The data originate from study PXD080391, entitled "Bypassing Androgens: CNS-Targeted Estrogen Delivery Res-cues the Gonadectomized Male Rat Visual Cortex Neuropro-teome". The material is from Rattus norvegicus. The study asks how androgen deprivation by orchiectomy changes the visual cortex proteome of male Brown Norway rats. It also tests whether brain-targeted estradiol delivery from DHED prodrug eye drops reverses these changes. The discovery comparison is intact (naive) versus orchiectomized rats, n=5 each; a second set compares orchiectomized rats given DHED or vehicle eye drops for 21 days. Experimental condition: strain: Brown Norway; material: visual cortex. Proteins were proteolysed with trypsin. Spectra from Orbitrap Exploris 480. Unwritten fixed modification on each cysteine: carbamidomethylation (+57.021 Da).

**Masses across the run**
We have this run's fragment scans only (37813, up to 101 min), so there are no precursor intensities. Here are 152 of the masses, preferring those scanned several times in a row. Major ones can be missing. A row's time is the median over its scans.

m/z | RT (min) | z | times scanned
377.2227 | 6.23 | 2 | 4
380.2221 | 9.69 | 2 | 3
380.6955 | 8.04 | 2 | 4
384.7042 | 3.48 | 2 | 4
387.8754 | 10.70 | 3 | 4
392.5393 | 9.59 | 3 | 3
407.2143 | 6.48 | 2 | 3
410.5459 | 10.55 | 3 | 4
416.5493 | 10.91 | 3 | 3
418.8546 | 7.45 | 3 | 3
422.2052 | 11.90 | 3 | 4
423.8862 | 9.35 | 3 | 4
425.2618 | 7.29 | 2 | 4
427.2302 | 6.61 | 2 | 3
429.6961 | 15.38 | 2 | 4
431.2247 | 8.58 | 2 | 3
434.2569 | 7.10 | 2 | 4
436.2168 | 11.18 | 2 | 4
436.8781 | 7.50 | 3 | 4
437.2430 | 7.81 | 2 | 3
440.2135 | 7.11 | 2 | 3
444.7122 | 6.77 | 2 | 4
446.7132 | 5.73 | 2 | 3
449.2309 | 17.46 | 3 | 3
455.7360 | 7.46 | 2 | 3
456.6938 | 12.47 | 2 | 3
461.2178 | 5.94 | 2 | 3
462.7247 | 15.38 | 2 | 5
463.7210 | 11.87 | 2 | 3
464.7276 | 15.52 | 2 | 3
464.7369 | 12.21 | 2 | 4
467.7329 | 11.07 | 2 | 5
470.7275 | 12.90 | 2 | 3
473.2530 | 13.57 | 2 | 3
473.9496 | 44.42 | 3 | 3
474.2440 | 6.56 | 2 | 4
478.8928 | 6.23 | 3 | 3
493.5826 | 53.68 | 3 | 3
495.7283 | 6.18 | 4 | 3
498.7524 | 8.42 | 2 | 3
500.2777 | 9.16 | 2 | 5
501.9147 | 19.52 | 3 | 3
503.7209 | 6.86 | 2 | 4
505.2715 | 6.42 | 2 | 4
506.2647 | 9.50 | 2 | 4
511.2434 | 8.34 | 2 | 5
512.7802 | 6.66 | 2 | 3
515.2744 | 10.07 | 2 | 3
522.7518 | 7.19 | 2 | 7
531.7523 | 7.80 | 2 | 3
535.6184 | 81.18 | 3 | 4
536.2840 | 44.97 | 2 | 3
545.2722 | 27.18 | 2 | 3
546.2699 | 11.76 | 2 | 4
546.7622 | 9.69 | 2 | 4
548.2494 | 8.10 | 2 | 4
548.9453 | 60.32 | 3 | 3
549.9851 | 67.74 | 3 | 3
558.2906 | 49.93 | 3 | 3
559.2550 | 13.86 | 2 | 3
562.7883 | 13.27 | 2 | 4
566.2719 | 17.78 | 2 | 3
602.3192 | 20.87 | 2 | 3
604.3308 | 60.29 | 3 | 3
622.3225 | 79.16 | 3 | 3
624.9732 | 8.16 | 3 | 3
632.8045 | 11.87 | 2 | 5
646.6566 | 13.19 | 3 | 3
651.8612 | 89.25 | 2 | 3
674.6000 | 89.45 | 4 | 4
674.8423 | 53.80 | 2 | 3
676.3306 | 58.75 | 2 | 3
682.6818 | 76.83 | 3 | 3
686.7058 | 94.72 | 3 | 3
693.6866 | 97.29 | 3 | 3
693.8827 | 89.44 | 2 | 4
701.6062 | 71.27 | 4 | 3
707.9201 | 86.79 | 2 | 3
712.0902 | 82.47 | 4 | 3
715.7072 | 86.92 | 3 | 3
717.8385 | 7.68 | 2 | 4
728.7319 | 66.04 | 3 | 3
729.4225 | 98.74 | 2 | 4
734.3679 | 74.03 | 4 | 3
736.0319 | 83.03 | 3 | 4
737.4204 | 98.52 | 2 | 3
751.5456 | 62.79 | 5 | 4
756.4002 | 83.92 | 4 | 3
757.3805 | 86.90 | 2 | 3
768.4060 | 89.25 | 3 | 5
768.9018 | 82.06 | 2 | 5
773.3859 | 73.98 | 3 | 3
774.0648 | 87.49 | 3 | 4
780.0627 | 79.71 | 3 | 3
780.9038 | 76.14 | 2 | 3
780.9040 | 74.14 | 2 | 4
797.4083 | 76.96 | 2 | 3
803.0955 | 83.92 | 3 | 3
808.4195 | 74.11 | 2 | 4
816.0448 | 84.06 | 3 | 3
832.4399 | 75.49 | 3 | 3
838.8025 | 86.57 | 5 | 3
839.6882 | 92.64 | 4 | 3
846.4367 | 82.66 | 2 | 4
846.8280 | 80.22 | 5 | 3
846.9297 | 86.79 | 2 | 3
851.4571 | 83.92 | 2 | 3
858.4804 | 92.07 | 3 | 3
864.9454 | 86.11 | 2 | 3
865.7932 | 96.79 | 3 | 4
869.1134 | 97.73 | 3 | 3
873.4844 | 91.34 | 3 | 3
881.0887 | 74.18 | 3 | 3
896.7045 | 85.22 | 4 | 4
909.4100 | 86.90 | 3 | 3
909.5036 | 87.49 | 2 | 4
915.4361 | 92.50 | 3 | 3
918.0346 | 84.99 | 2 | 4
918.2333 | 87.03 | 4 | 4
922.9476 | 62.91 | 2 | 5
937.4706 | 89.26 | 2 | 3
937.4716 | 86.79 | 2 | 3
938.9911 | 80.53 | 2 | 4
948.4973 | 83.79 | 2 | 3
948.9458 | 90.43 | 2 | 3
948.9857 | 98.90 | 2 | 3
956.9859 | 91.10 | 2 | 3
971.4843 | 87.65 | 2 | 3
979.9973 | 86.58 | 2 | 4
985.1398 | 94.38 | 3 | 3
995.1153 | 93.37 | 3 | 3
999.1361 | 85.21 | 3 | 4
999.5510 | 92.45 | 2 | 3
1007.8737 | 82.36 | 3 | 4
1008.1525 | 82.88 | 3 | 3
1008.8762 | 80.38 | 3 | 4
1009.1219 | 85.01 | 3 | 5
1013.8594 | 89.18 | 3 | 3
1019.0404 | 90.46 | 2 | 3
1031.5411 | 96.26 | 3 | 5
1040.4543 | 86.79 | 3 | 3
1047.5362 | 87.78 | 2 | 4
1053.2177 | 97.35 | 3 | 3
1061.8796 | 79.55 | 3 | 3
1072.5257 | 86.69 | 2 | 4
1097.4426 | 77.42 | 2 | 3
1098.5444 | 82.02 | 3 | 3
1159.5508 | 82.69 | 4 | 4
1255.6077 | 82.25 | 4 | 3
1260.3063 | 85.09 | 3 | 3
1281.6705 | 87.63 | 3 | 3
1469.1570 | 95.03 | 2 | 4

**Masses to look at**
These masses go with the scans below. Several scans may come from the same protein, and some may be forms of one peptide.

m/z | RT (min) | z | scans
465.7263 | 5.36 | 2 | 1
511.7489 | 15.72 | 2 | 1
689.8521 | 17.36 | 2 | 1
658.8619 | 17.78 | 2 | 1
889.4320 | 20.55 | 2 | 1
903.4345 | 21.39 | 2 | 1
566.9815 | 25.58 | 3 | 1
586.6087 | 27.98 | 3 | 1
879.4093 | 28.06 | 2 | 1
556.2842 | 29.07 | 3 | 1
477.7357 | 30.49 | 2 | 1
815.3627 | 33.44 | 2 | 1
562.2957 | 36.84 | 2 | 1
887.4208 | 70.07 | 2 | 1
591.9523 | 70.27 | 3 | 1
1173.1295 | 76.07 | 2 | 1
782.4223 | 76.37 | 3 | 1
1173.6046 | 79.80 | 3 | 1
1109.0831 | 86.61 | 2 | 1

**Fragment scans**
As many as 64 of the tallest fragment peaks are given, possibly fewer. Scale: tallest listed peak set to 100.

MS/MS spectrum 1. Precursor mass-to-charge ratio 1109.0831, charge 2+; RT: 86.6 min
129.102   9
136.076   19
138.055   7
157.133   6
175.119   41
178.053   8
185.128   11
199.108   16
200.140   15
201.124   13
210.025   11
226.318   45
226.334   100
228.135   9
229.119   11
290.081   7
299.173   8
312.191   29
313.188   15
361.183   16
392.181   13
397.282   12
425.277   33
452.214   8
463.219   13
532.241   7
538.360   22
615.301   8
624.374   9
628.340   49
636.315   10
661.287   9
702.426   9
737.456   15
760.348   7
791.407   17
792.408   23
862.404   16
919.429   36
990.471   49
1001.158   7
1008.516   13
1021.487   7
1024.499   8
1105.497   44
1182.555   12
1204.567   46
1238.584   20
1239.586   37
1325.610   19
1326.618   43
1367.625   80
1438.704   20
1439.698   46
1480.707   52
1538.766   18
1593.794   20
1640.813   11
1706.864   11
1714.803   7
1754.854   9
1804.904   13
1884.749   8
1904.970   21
Peak labels:
* 175.119 = y(1) +R
* 636.315 = y(5)
* 862.404 = y(7) +PE
* 919.429 = y(8) +G
* 990.471 = y(9) +A
* 1105.497 = y(10) +D
* 1204.567 = y(11) +V
* 1367.625 = y(12) +Y
* 1480.707 = y(13) +L
* 1593.794 = y(14) +L
* 1706.864 = y(15) +L
* 1904.970 = y(17) +PT
* 185.128 = b(2) +IA
* 313.188 = b(3) +Q
* 624.374 = b(6) +PTL
* 737.456 = b(7) +L
* 1008.516 = y(18)-NH3^2
* 157.133 = a(2)
* 312.191 = int. PTL
* 425.277 = int. PTLL
* 538.360 = int. PTLLL
* 136.076 = imm Y
Proposed peptides:
  IAQPTLLLYVDAGPETMTQR, confident, 99%
Likely also present: DLYANTVLSGGTTMYPGIADR (2+, m/z 1108.04): b(2) 229.119, y(3) 361.183, b(3) 392.181, b(4) 463.219, y(6) 628.340, y(7) 791.407, y(12) 1238.584, y(13) 1325.610, y(14) 1438.704

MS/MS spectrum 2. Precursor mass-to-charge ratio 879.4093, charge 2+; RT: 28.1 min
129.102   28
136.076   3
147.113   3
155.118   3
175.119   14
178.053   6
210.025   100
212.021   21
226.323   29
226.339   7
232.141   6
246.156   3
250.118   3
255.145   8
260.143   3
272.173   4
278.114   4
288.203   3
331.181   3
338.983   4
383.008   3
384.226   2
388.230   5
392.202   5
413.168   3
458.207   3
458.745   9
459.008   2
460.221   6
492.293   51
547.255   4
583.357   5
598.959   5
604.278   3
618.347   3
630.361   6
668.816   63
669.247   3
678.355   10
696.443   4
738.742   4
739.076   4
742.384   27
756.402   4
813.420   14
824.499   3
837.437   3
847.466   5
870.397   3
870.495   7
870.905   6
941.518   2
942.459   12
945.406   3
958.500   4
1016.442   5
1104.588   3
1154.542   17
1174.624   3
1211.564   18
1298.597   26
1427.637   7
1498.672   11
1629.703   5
Peak labels:
* 175.119 = y(1) +R
* 246.156 = y(2) +A
* 388.230 = y(4) +AA
* 742.384 = y(8)
* 813.420 = y(9) +A
* 942.459 = y(10) +E
* 1154.542 = y(12) +PD
* 1211.564 = y(13) +G
* 1298.597 = y(14) +S
* 1427.637 = y(15) +E
* 1498.672 = y(16) +A
* 1629.703 = y(17) +M
* 260.143 = b(2) +KM
* 331.181 = b(3) +A
* 460.221 = b(4) +E
* 547.255 = b(5) +S
* 604.278 = b(6) +G
* 945.406 = b(9) +PDE
* 1016.442 = b(10) +A
* 870.397 = p-H2O^2
* 870.905 = p-NH3^2
* 413.168 = int. PDEA
Proposed peptides:
  KMAESGPDEAPAGEAAAR, confident, 99%

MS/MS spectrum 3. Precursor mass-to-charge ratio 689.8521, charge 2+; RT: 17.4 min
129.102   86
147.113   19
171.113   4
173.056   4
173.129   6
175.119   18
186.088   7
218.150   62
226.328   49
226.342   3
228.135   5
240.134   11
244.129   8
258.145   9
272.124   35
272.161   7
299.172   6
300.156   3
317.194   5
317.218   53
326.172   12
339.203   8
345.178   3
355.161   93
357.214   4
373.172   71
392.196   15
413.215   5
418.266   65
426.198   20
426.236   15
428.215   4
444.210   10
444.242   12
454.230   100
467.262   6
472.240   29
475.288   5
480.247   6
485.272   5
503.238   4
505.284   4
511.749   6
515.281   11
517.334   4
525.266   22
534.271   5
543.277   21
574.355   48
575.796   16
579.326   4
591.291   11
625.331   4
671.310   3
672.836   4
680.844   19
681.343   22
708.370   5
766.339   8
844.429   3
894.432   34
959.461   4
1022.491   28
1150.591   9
Peak labels:
* 147.113 = y(1) +K
* 579.326 = y(4) +FER
* 708.370 = y(5) +E
* 894.432 = y(7) +GE
* 1022.491 = y(8) +Q
* 511.749 = y(8)^2
* 1150.591 = y(9) +K
* 575.796 = y(9)^2
* 625.331 = y(10)^2 +V
* 357.214 = b(3) +EVK
* 485.272 = b(4) +Q
* 129.102 = y(1)-H2O
* 503.238 = y(8)-NH3^2
* 339.203 = b(3)-H2O
* 467.262 = b(4)-H2O
* 525.266 = b(5)-NH3
* 680.844 = p-H2O^2
* 681.343 = p-NH3^2
Proposed peptides:
  EVKQGEEFERK, confident, 99%

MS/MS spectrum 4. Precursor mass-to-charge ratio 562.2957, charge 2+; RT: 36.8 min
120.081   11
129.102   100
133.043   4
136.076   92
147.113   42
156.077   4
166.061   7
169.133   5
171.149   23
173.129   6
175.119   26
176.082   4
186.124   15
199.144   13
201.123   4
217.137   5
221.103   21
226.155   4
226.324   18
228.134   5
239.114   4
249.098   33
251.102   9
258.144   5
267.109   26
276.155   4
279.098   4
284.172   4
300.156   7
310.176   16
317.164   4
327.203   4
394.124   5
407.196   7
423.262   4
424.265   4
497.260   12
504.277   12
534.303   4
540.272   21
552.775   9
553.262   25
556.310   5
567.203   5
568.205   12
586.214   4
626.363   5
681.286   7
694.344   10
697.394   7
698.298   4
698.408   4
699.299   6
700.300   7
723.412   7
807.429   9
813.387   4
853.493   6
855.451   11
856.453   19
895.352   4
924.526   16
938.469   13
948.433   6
Peak labels:
* 147.113 = y(1) +K
* 276.155 = y(2) +E
* 407.196 = y(3) +M
* 694.344 = y(6) +SSI
* 807.429 = y(7) +L
* 938.469 = y(8) +M
* 186.124 = b(2) +GK
* 317.164 = b(3) +M
* 129.102 = y(1)-H2O
* 258.144 = y(2)-H2O
Proposed peptides:
  GKMLSSIMEK, fairly confident, 90%

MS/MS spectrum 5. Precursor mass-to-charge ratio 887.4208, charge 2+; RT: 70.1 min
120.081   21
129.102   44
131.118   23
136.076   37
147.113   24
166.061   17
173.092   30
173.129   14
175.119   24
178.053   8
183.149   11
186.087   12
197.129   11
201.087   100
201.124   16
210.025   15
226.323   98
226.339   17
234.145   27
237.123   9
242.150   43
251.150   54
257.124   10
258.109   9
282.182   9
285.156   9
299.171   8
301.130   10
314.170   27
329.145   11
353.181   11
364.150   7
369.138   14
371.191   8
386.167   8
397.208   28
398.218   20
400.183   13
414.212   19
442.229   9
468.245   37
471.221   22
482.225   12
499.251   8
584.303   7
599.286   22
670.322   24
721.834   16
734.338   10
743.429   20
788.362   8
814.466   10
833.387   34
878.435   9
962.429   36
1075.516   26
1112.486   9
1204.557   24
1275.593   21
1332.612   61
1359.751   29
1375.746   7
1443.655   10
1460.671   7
Peak labels:
* 147.113 = y(1) +K
* 234.145 = y(2) +S
* 397.208 = y(3) +Y
* 468.245 = y(4) +A
* 599.286 = y(5) +M
* 670.322 = y(6) +A
* 833.387 = y(7) +Y
* 962.429 = y(8) +E
* 1075.516 = y(9) +I
* 1204.557 = y(10) +E
* 1275.593 = y(11) +A
* 1332.612 = y(12) +G
* 1460.671 = y(13) +Q
* 201.087 = b(2) +AE
* 314.170 = b(3) +L
* 442.229 = b(4) +Q
* 499.251 = b(5) +G
* 129.102 = y(1)-H2O
* 1443.655 = y(13)-NH3
* 721.834 = y(13)-H2O^2
* 482.225 = b(5)-NH3
* 173.092 = a(2)
* 186.087 = int. QG
* 242.150 = int. LQ
* 257.124 = int. QGA
* 258.109 = int. GAE
* 299.171 = int. LQG
* 353.181 = int. ELQ-H2O
* 364.150 = int. EYA
* 371.191 = int. ELQ
* 386.167 = int. QGAE
* 136.076 = imm Y
Proposed peptides:
  AELQGAEIEYAMAYSK, confident, 99%

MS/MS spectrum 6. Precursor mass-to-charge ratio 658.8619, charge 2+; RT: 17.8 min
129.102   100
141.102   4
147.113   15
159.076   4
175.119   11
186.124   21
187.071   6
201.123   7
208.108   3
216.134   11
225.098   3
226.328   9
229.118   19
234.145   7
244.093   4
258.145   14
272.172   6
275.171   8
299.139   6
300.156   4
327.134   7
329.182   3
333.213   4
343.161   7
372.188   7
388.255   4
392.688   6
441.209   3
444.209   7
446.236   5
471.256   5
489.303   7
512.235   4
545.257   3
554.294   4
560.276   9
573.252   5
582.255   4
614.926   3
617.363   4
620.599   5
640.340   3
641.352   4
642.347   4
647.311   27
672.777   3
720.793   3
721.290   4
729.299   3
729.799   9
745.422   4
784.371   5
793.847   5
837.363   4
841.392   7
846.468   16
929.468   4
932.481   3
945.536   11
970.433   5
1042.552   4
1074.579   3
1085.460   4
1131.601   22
Peak labels:
* 147.113 = y(1) +K
* 275.171 = y(2) +Q
* 388.255 = y(3) +I
* 489.303 = y(4) +T
* 617.363 = y(5) +Q
* 745.422 = y(6) +Q
* 846.468 = y(7) +T
* 945.536 = y(8) +V
* 1074.579 = y(9) +E
* 1131.601 = y(10) +G
* 186.124 = b(2) +GK
* 372.188 = b(4) +GE
* 471.256 = b(5) +V
* 929.468 = b(9)
* 1042.552 = b(10) +I
* 129.102 = y(1)-H2O
* 258.145 = y(2)-NH3
* 554.294 = b(6)-H2O
* 329.182 = int. VTQ
Proposed peptides:
  GKGEVTQQTIQK, confident, 99%
Likely also present: IDASKNEEDEGHSNSSPR (3+, m/z 657.96): y(1) 175.119, b(2) 229.118, y(2) 272.172, b(3) 300.156, y(4) 446.236, y(5) 560.276, y(6) 647.311, y(7) 784.371, y(8) 841.392, y(9) 970.433, y(10) 1085.460

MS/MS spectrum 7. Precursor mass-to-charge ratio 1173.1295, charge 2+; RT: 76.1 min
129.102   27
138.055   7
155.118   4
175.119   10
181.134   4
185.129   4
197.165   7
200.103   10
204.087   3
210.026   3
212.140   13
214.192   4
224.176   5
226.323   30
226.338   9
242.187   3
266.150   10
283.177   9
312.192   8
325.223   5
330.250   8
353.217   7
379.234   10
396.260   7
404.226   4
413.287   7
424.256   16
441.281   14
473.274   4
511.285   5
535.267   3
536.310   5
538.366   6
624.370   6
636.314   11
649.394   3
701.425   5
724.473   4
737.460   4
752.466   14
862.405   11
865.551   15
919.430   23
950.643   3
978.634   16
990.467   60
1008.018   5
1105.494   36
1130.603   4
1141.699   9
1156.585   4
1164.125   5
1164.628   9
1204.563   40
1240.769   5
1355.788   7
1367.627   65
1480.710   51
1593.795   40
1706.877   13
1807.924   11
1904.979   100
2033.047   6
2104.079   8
Against scan 1, the neutral mass is about 128.09 Da heavier. The peaks in common include that scan's y(9), y(10), y(11), y(12), y(13), y(14), y(15) and y(17). Moved by the same mass: scan 1's b(3) to 441.281 (b(4) here), b(6) to 752.466 (b(7) here), b(7) to 865.551 (b(8) here).
Peak labels:
* 175.119 = y(1) +R
* 404.226 = y(3) +TQ
* 535.267 = y(4) +M
* 636.314 = y(5) +T
* 862.405 = y(7) +PE
* 919.430 = y(8) +G
* 990.467 = y(9) +A
* 1105.494 = y(10) +D
* 1204.563 = y(11) +V
* 1367.627 = y(12) +Y
* 1480.710 = y(13) +L
* 1593.795 = y(14) +L
* 1706.877 = y(15) +L
* 1807.924 = y(16) +T
* 1904.979 = y(17) +P
* 2033.047 = y(18) +Q
* 2104.079 = y(19) +A
* 242.187 = b(2) +KI
* 441.281 = b(4) +AQ
* 752.466 = b(7) +PTL
* 865.551 = b(8) +L
* 978.634 = b(9) +L
* 1141.699 = b(10) +Y
* 1240.769 = b(11) +V
* 1355.788 = b(12) +D
* 1008.018 = y(18)-H2O^2
* 224.176 = b(2)-H2O
* 424.256 = b(4)-NH3
* 214.192 = a(2)
* 413.287 = a(4)
* 724.473 = a(7)
* 950.643 = a(9)
* 1164.125 = p-H2O^2
* 1164.628 = p-NH3^2
* 185.129 = int. IA
* 200.103 = int. AQ
* 312.192 = int. PTL
* 701.425 = int. PTLLLY
Proposed peptides:
  KIAQPTLLLYVDAGPETMTQR, confident, 99%

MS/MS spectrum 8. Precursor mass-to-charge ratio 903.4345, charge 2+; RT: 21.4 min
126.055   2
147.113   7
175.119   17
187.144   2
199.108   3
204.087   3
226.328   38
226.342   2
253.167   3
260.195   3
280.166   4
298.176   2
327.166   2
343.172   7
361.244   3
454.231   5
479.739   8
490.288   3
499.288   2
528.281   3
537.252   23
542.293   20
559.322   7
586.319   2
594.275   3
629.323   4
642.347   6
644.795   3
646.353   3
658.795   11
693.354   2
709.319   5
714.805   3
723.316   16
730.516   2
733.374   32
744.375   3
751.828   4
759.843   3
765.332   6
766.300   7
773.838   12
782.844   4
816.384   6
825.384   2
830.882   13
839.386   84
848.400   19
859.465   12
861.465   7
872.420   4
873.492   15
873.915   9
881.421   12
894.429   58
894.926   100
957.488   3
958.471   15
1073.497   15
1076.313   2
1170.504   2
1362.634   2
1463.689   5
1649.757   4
Peak labels:
* 147.113 = y(1) +K
* 260.195 = y(2) +I
* 361.244 = y(3) +T
* 490.288 = y(4) +E
* 733.374 = y(6) +NE
* 848.400 = y(7) +D
* 1463.689 = y(13)
* 1649.757 = y(15) +GE
* 825.384 = y(15)^2
* 343.172 = b(3) +RGE
* 744.375 = b(7)
* 958.471 = b(9) +VD
* 479.739 = b(9)^2
* 1073.497 = b(10) +D
* 537.252 = b(10)^2
* 594.275 = b(11)^2 +N
* 658.795 = b(12)^2 +E
* 723.316 = b(13)^2 +E
* 773.838 = b(14)^2 +T
* 816.384 = y(15)-H2O^2
* 1170.504 = b(11)-NH3
* 714.805 = b(13)-NH3^2
* 765.332 = b(14)-NH3^2
* 894.429 = p-H2O^2
* 894.926 = p-NH3^2
Proposed peptides:
  RGETSGRVDDNEETIK, confident, 99%

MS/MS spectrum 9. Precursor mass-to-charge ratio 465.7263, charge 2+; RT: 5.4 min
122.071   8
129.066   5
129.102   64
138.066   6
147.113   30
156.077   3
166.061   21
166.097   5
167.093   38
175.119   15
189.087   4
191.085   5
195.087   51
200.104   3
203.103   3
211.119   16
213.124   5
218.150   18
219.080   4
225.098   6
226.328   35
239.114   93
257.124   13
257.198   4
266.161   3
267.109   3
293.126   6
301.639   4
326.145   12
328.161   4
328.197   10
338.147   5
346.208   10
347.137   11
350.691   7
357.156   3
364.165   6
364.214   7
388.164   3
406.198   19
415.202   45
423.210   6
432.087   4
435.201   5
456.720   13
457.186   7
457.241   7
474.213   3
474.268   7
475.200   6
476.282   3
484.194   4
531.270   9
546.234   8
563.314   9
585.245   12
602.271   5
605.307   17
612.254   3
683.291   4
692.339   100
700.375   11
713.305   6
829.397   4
Peak labels:
* 147.113 = y(1) +K
* 218.150 = y(2) +A
* 346.208 = y(3) +Q
* 474.268 = y(4) +Q
* 605.307 = y(5) +M
* 692.339 = y(6) +S
* 829.397 = y(7) +H
* 415.202 = y(7)^2
* 239.114 = b(2) +TH
* 326.145 = b(3) +S
* 457.186 = b(4) +M
* 585.245 = b(5) +Q
* 293.126 = b(5)^2
* 713.305 = b(6) +Q
* 357.156 = b(6)^2
* 129.102 = y(1)-H2O
* 328.197 = y(3)-H2O
* 457.241 = y(4)-NH3
* 406.198 = y(7)-H2O^2
* 211.119 = a(2)
* 456.720 = p-H2O^2
* 191.085 = int. SM-CO
* 200.104 = int. QA
* 219.080 = int. SM
* 225.098 = int. HS
* 257.124 = int. QQ
* 328.161 = int. QQA
* 347.137 = int. SMQ
* 388.164 = int. MQQ
* 475.200 = int. SMQQ
* 484.194 = int. HSMQ
Proposed peptides:
  THSMQQAK, confident, 99%

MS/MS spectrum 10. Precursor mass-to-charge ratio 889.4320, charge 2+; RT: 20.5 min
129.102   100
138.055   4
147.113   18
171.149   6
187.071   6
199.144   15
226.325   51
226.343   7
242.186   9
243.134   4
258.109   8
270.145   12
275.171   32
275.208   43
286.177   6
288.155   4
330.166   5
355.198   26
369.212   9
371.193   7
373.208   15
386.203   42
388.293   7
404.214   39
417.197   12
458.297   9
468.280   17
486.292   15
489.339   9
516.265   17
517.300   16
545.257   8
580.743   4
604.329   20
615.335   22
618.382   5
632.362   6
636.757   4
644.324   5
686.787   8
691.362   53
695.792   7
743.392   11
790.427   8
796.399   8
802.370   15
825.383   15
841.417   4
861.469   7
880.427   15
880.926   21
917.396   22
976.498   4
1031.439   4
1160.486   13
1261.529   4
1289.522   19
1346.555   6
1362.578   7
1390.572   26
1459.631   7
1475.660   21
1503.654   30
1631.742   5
Peak labels:
* 147.113 = y(1) +K
* 275.208 = y(2) +K
* 388.293 = y(3) +I
* 489.339 = y(4) +T
* 618.382 = y(5) +E
* 861.469 = y(7) +NE
* 976.498 = y(8) +D
* 796.399 = y(14)^2
* 187.071 = b(2) +GE
* 802.370 = b(8)
* 917.396 = b(9) +D
* 1031.439 = b(10) +N
* 1160.486 = b(11) +E
* 580.743 = b(11)^2
* 1289.522 = b(12) +E
* 1390.572 = b(13) +T
* 695.792 = b(13)^2
* 1503.654 = b(14) +I
* 1631.742 = b(15) +K
* 129.102 = y(1)-H2O
* 636.757 = b(12)-NH3^2
* 686.787 = b(13)-H2O^2
* 1261.529 = a(12)
* 1362.578 = a(13)
* 1475.660 = a(14)
* 880.427 = p-H2O^2
* 880.926 = p-NH3^2
Proposed peptides:
  GETSGRVDDNEETIKK, confident, 99%

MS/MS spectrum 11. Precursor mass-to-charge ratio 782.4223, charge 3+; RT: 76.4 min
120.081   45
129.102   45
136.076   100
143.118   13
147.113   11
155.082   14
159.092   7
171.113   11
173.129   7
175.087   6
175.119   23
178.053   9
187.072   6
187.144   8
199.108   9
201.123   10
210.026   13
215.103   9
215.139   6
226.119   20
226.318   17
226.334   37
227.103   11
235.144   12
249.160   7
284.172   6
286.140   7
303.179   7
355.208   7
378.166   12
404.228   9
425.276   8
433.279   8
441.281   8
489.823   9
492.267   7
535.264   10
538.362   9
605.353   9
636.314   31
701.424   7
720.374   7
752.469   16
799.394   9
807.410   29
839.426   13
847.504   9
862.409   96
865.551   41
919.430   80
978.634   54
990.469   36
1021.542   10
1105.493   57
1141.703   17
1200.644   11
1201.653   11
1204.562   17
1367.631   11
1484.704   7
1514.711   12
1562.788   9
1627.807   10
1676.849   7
Same neutral mass as scan 7, at another charge and at about the same time. Recurring here: scan 7's y(4), y(5), y(7), y(8), y(9), y(10), y(11) and y(12).
Peak labels:
* 175.119 = y(1) +R
* 303.179 = y(2) +Q
* 404.228 = y(3) +T
* 535.264 = y(4) +M
* 636.314 = y(5) +T
* 862.409 = y(7) +PE
* 919.430 = y(8) +G
* 990.469 = y(9) +A
* 1105.493 = y(10) +D
* 1204.562 = y(11) +V
* 1367.631 = y(12) +Y
* 441.281 = b(4)
* 752.469 = b(7) +PTL
* 865.551 = b(8) +L
* 433.279 = b(8)^2
* 978.634 = b(9) +L
* 489.823 = b(9)^2
* 1141.703 = b(10) +Y
* 155.082 = int. GP
* 171.113 = int. PT-CO
* 187.072 = int. DA
* 187.144 = int. TL-CO
* 199.108 = int. PT
* 215.103 = int. VD
* 215.139 = int. TL
* 226.119 = int. QP
* 227.103 = int. PE
* 286.140 = int. VDA
* 378.166 = int. YVD
* 425.276 = int. PTLL
* 538.362 = int. PTLLL
* 701.424 = int. PTLLLY
* 136.076 = imm Y
Proposed peptides:
  KIAQPTLLLYVDAGPETMTQR, confident, 99%

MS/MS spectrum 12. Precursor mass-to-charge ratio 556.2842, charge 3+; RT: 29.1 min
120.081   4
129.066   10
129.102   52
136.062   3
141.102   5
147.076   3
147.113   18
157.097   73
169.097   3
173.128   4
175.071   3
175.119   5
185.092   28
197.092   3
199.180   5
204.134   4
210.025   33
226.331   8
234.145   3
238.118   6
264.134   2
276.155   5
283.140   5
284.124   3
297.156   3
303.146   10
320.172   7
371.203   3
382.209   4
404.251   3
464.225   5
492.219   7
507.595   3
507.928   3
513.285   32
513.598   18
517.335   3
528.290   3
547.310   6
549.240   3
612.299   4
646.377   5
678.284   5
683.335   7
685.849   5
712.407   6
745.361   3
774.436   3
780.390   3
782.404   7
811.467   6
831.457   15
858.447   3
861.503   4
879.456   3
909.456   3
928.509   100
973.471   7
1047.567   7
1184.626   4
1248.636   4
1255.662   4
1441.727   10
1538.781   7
Peak labels:
* 147.113 = y(1) +K
* 276.155 = y(2) +E
* 404.251 = y(3) +K
* 517.335 = y(4) +L
* 861.503 = y(8)
* 1047.567 = y(10) +GE
* 1184.626 = y(11) +H
* 1255.662 = y(12) +A
* 685.849 = y(13)^2 +D
* 1441.727 = y(14) +A
* 1538.781 = y(15) +P
* 513.598 = y(15)^3
* 129.066 = b(2) +GA
* 297.156 = b(4) +PA
* 129.102 = y(1)-H2O
Proposed peptides:
  GAPADAHGEGSSLLKEK, fairly confident, 90%
Likely also present: SPPGQVTEAVK (2+, m/z 556.80): b(2) 185.092, y(5) 547.310, y(6) 646.377, y(7) 774.436, y(8) 831.457, y(9) 928.509

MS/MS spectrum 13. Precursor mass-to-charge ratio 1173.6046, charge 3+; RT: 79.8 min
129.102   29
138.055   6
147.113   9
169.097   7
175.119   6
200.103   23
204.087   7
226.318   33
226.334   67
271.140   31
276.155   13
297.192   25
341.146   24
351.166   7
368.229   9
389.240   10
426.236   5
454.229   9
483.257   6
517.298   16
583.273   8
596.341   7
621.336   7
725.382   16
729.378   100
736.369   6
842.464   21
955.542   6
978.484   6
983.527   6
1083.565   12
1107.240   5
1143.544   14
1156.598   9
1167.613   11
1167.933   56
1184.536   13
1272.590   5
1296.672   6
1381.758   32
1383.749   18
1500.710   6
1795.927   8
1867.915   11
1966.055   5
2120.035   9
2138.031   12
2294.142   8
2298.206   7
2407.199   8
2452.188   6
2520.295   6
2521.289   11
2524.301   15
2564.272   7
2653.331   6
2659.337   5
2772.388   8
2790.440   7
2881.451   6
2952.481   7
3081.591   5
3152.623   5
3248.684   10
Peak labels:
* 147.113 = y(1) +K
* 276.155 = y(2) +E
* 389.240 = y(3) +I
* 517.298 = y(4) +Q
* 729.378 = y(6) +PD
* 842.464 = y(7) +L
* 955.542 = y(8) +L
* 1381.758 = y(12)
* 2298.206 = y(20)
* 2524.301 = y(22) +PE
* 2653.331 = y(23) +E
* 2881.451 = y(25) +DL
* 2952.481 = y(26) +A
* 3248.684 = y(29) +PAK
* 1083.565 = y(29)^3
* 1107.240 = y(30)^3 +A
* 200.103 = b(2) +QA
* 271.140 = b(3) +A
* 2138.031 = b(20)
* 2564.272 = b(24)
* 2790.440 = b(26) +LL
* 129.102 = y(1)-H2O
* 351.166 = b(4)-NH3
* 621.336 = b(7)-NH3
* 736.369 = b(8)-NH3
* 978.484 = b(10)-NH3
* 2120.035 = b(20)-H2O
* 2659.337 = b(25)-H2O
* 1167.613 = p-H2O^3
* 1167.933 = p-NH3^3
* 169.097 = int. AP
* 297.192 = int. PAK
* 341.146 = int. PDQ
* 368.229 = int. APAK
* 454.229 = int. LPDQ
* 483.257 = int. PAKAD
* 583.273 = int. PDQIE
* 596.341 = int. PAKADL
Proposed peptides:
  QAAPAKADLEPESFRPNLSDPSELLLPDQIEK, fairly confident, 90%

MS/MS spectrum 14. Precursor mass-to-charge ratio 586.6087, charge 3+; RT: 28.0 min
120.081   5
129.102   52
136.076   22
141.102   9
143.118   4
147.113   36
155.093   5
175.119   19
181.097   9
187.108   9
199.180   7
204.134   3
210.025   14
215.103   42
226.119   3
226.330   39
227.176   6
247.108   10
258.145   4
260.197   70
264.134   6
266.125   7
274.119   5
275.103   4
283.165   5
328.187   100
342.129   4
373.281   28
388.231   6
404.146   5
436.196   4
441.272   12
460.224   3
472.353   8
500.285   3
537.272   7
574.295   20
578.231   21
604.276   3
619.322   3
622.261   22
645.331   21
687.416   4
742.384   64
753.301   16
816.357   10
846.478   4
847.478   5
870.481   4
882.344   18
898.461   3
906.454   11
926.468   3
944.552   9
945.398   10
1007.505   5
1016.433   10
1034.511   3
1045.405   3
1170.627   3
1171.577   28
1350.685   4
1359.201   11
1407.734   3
The same neutral mass as scan 2, at another charge and at about the same time. Recurring here: that scan's b(4), b(6), b(9), b(10), y(1), y(4) and y(8).
Peak labels:
* 175.119 = y(1) +R
* 388.231 = y(4) +AAA
* 574.295 = y(6) +GE
* 645.331 = y(7) +A
* 742.384 = y(8) +P
* 460.224 = b(4)
* 604.276 = b(6) +SG
* 816.357 = b(8) +PD
* 945.398 = b(9) +E
* 1016.433 = b(10) +A
Proposed peptides:
  KMAESGPDEAPAGEAAAR, confident, 99%
Likely also present: QYEMGECTR (2+, m/z 587.24): y(3) 436.196, y(5) 622.261, y(6) 753.301, y(7) 882.344, y(8) 1045.405

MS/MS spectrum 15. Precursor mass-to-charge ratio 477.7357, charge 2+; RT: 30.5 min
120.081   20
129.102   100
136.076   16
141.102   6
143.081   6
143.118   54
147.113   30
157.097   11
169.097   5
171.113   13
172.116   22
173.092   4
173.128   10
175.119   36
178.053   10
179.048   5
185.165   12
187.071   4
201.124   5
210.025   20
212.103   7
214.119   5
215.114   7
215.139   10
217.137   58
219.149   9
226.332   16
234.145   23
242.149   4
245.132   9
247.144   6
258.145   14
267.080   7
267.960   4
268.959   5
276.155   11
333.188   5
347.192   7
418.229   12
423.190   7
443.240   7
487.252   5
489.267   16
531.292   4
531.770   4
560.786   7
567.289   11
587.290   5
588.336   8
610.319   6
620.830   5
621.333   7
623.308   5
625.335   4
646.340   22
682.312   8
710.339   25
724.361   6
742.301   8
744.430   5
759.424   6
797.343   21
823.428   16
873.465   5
Peak labels:
* 147.113 = y(1) +K
* 276.155 = y(2) +E
* 423.190 = y(3) +M[Oxidation]
* 623.308 = y(5) +SI
* 710.339 = y(6) +S
* 823.428 = y(7) +L
* 245.132 = b(2) +ML
* 129.102 = y(1)-H2O
* 258.145 = y(2)-H2O
* 646.340 = y(6)-CH4SO
* 759.424 = y(7)-CH4SO
* 217.137 = a(2)
Proposed peptides:
  MLSSIM[Oxidation]EK, confident, 99%

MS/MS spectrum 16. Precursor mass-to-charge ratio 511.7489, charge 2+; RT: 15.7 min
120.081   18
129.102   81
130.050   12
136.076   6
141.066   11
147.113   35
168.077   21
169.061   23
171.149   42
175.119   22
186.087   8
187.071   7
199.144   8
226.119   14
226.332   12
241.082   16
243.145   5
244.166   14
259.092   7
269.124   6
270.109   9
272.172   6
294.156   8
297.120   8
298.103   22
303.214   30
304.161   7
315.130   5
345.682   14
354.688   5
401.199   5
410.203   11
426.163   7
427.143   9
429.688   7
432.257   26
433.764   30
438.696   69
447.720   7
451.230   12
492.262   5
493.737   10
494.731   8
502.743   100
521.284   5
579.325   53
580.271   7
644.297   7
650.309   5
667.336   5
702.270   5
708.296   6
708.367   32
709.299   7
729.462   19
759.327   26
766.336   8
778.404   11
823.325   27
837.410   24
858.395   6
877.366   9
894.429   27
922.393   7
Compared with scan 3, this peptide measures about 356.21 Da lighter. The peaks in common include that scan's y(1), y(4), y(5) and y(7).
Peak labels:
* 147.113 = y(1) +K
* 303.214 = y(2) +R
* 432.257 = y(3) +E
* 579.325 = y(4) +F
* 708.367 = y(5) +E
* 354.688 = y(5)^2
* 837.410 = y(6) +E
* 894.429 = y(7) +G
* 447.720 = y(7)^2
* 186.087 = b(2) +QG
* 315.130 = b(3) +E
* 438.696 = b(7)^2
* 129.102 = y(1)-H2O
* 345.682 = y(5)-H2O^2
* 410.203 = y(6)-H2O^2
* 168.077 = b(2)-H2O
* 169.061 = b(2)-NH3
* 297.120 = b(3)-H2O
* 298.103 = b(3)-NH3
* 426.163 = b(4)-H2O
* 427.143 = b(4)-NH3
* 702.270 = b(6)-H2O
* 429.688 = b(7)-H2O^2
* 502.743 = p-H2O^2
* 187.071 = int. GE
* 241.082 = int. EE-H2O
* 259.092 = int. EE
* 120.081 = imm F
Proposed peptides:
  QGEEFERK, confident, 99%

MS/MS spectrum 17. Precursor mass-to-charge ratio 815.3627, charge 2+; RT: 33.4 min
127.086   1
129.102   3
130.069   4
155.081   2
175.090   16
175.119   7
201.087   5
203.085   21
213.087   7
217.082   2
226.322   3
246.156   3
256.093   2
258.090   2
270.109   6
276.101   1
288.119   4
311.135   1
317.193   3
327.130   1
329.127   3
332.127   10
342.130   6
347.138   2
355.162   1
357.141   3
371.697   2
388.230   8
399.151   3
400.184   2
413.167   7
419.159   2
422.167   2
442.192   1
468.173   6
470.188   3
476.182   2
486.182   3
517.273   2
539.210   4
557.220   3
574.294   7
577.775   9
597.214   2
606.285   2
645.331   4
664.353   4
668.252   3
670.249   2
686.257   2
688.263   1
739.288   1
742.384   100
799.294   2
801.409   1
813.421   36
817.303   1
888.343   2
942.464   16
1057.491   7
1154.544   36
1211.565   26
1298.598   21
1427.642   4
Relative to scan 2, the neutral mass is about 128.09 Da lighter. Recurring here: scan 2's y(4), y(8), y(9), y(10), y(12), y(13), y(14) and y(15). Shifted by that mass: that scan's b(3) to 203.085 (b(2) here), b(4) to 332.127 (b(3) here), b(5) to 419.159 (b(4) here), b(6) to 476.182 (b(5) here), b(9) to 817.303 (b(8) here).
Peak labels:
* 175.119 = y(1) +R
* 246.156 = y(2) +A
* 317.193 = y(3) +A
* 388.230 = y(4) +A
* 517.273 = y(5) +E
* 574.294 = y(6) +G
* 645.331 = y(7) +A
* 742.384 = y(8) +P
* 371.697 = y(8)^2
* 813.421 = y(9) +A
* 942.464 = y(10) +E
* 1057.491 = y(11) +D
* 1154.544 = y(12) +P
* 577.775 = y(12)^2
* 1211.565 = y(13) +G
* 606.285 = y(13)^2
* 1298.598 = y(14) +S
* 1427.642 = y(15) +E
* 203.085 = b(2) +MA
* 332.127 = b(3) +E
* 419.159 = b(4) +S
* 476.182 = b(5) +G
* 688.263 = b(7) +PD
* 817.303 = b(8) +E
* 888.343 = b(9) +A
* 670.249 = b(7)-H2O
* 799.294 = b(8)-H2O
* 175.090 = a(2)
* 127.086 = int. GP-CO
* 155.081 = int. GP
* 201.087 = int. AE
* 213.087 = int. PD
* 217.082 = int. ES
* 270.109 = int. GPD
* 288.119 = int. AES
* 342.130 = int. PDE
* 355.162 = int. PAGE
* 357.141 = int. SGPD
* 399.151 = int. GPDE
* 413.167 = int. PDEA
Proposed peptides:
  MAESGPDEAPAGEAAAR, confident, 99%

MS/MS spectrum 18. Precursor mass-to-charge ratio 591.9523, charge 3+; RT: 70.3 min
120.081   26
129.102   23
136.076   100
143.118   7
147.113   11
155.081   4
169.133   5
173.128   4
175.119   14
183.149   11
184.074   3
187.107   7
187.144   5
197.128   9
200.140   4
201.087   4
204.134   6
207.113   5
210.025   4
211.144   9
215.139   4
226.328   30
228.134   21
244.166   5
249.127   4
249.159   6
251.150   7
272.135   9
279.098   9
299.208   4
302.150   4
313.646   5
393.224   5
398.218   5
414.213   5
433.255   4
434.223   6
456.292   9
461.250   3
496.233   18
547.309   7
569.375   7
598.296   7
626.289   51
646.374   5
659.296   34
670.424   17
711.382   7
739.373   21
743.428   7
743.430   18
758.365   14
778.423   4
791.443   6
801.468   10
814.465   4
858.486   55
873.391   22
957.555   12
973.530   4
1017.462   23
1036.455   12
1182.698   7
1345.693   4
Peak labels:
* 147.113 = y(1) +K
* 201.087 = b(2) +AE
* 129.102 = y(1)-H2O
* 136.076 = imm Y
Proposed peptides:
  AELQGAEIEYAMAYSK, tentative, 60%
  something unlisted, tentative, 40%

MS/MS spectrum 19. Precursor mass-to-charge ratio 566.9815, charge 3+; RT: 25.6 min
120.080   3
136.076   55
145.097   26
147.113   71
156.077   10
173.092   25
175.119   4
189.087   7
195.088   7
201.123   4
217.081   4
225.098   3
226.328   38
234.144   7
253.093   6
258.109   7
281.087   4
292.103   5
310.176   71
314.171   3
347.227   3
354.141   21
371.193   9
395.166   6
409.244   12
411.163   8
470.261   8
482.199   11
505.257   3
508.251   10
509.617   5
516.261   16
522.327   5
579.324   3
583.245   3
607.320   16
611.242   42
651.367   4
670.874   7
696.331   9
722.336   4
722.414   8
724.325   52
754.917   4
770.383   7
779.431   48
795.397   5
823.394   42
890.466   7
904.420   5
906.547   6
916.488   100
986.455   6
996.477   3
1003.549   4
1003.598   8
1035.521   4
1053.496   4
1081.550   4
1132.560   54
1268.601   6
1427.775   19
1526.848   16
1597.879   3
Peak labels:
* 147.113 = y(1) +K
* 234.144 = y(2) +S
* 347.227 = y(3) +L
* 670.874 = y(12)^2
* 1427.775 = y(13) +S
* 1526.848 = y(14) +V
* 509.617 = y(14)^3
* 1597.879 = y(15) +A
* 173.092 = b(2) +TA
* 754.917 = y(14)-H2O^2
* 145.097 = a(2)
* 120.080 = imm F
Proposed peptides:
  TAVSHRPGAFKAELSK, fairly confident, 90%
Likely also present: TDHGAEIVYK (2+, m/z 566.79): b(2) 217.081, y(2) 310.176, b(3) 354.141, y(3) 409.244, b(4) 411.163, b(5) 482.199, y(4) 522.327, b(6) 611.242, y(5) 651.367, b(7) 724.325, y(7) 779.431, b(8) 823.394, y(8) 916.488, b(9) 986.455

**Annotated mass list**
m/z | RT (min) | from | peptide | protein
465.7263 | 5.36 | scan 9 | THSMQQAK | Oxr1
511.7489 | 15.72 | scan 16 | QGEEFERK | Ak1
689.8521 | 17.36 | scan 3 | EVKQGEEFERK | Ak1
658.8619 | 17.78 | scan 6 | GKGEVTQQTIQK | Ss18l1
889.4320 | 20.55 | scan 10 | GETSGRVDDNEETIKK | Ak1
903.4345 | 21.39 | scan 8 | RGETSGRVDDNEETIK | Ak1
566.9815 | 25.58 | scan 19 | TAVSHRPGAFKAELSK | Mydgf
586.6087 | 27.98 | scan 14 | KMAESGPDEAPAGEAAAR | Oxr1
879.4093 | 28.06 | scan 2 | KMAESGPDEAPAGEAAAR | Oxr1
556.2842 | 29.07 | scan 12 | GAPADAHGEGSSLLKEK | Oxr1
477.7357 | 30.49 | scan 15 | MLSSIM[Oxidation]EK | Ak1
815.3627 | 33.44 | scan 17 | MAESGPDEAPAGEAAAR | Oxr1
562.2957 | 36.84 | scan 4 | GKMLSSIMEK | Ak1
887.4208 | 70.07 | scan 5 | AELQGAEIEYAMAYSK | Mydgf
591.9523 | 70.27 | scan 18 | AELQGAEIEYAMAYSK (uncertain) | Mydgf, if the peptide is right
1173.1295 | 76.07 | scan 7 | KIAQPTLLLYVDAGPETMTQR | Ak1
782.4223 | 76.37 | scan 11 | KIAQPTLLLYVDAGPETMTQR | Ak1
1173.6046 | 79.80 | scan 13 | QAAPAKADLEPESFRPNLSDPSELLLPDQIEK | Oxr1
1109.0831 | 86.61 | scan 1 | IAQPTLLLYVDAGPETMTQR | Ak1

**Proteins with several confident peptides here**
- Scans 1, 3, 4, 7, 8, 10, 11, 15 and 16: 8 peptides of Adenylate kinase isoenzyme 1 (Ak1, P39069). These scans cover residues 54-63, 98-128 and 132-148 of its 194 residues.
- Scans 2, 9, 12, 13, 14 and 17: 5 peptides of Oxidation resistance protein 1 (Oxr1, Q4V8B0). These scans cover residues 501-508, 526-542, 625-642 and 656-687 of its 839 residues.
- Scans 5 and 19: 2 peptides of Myeloid-derived growth factor (Mydgf, A0A8I5ZTQ0). These scans cover residues 103-118 and 139-154 of its 166 residues. Scan 18 may belong here too.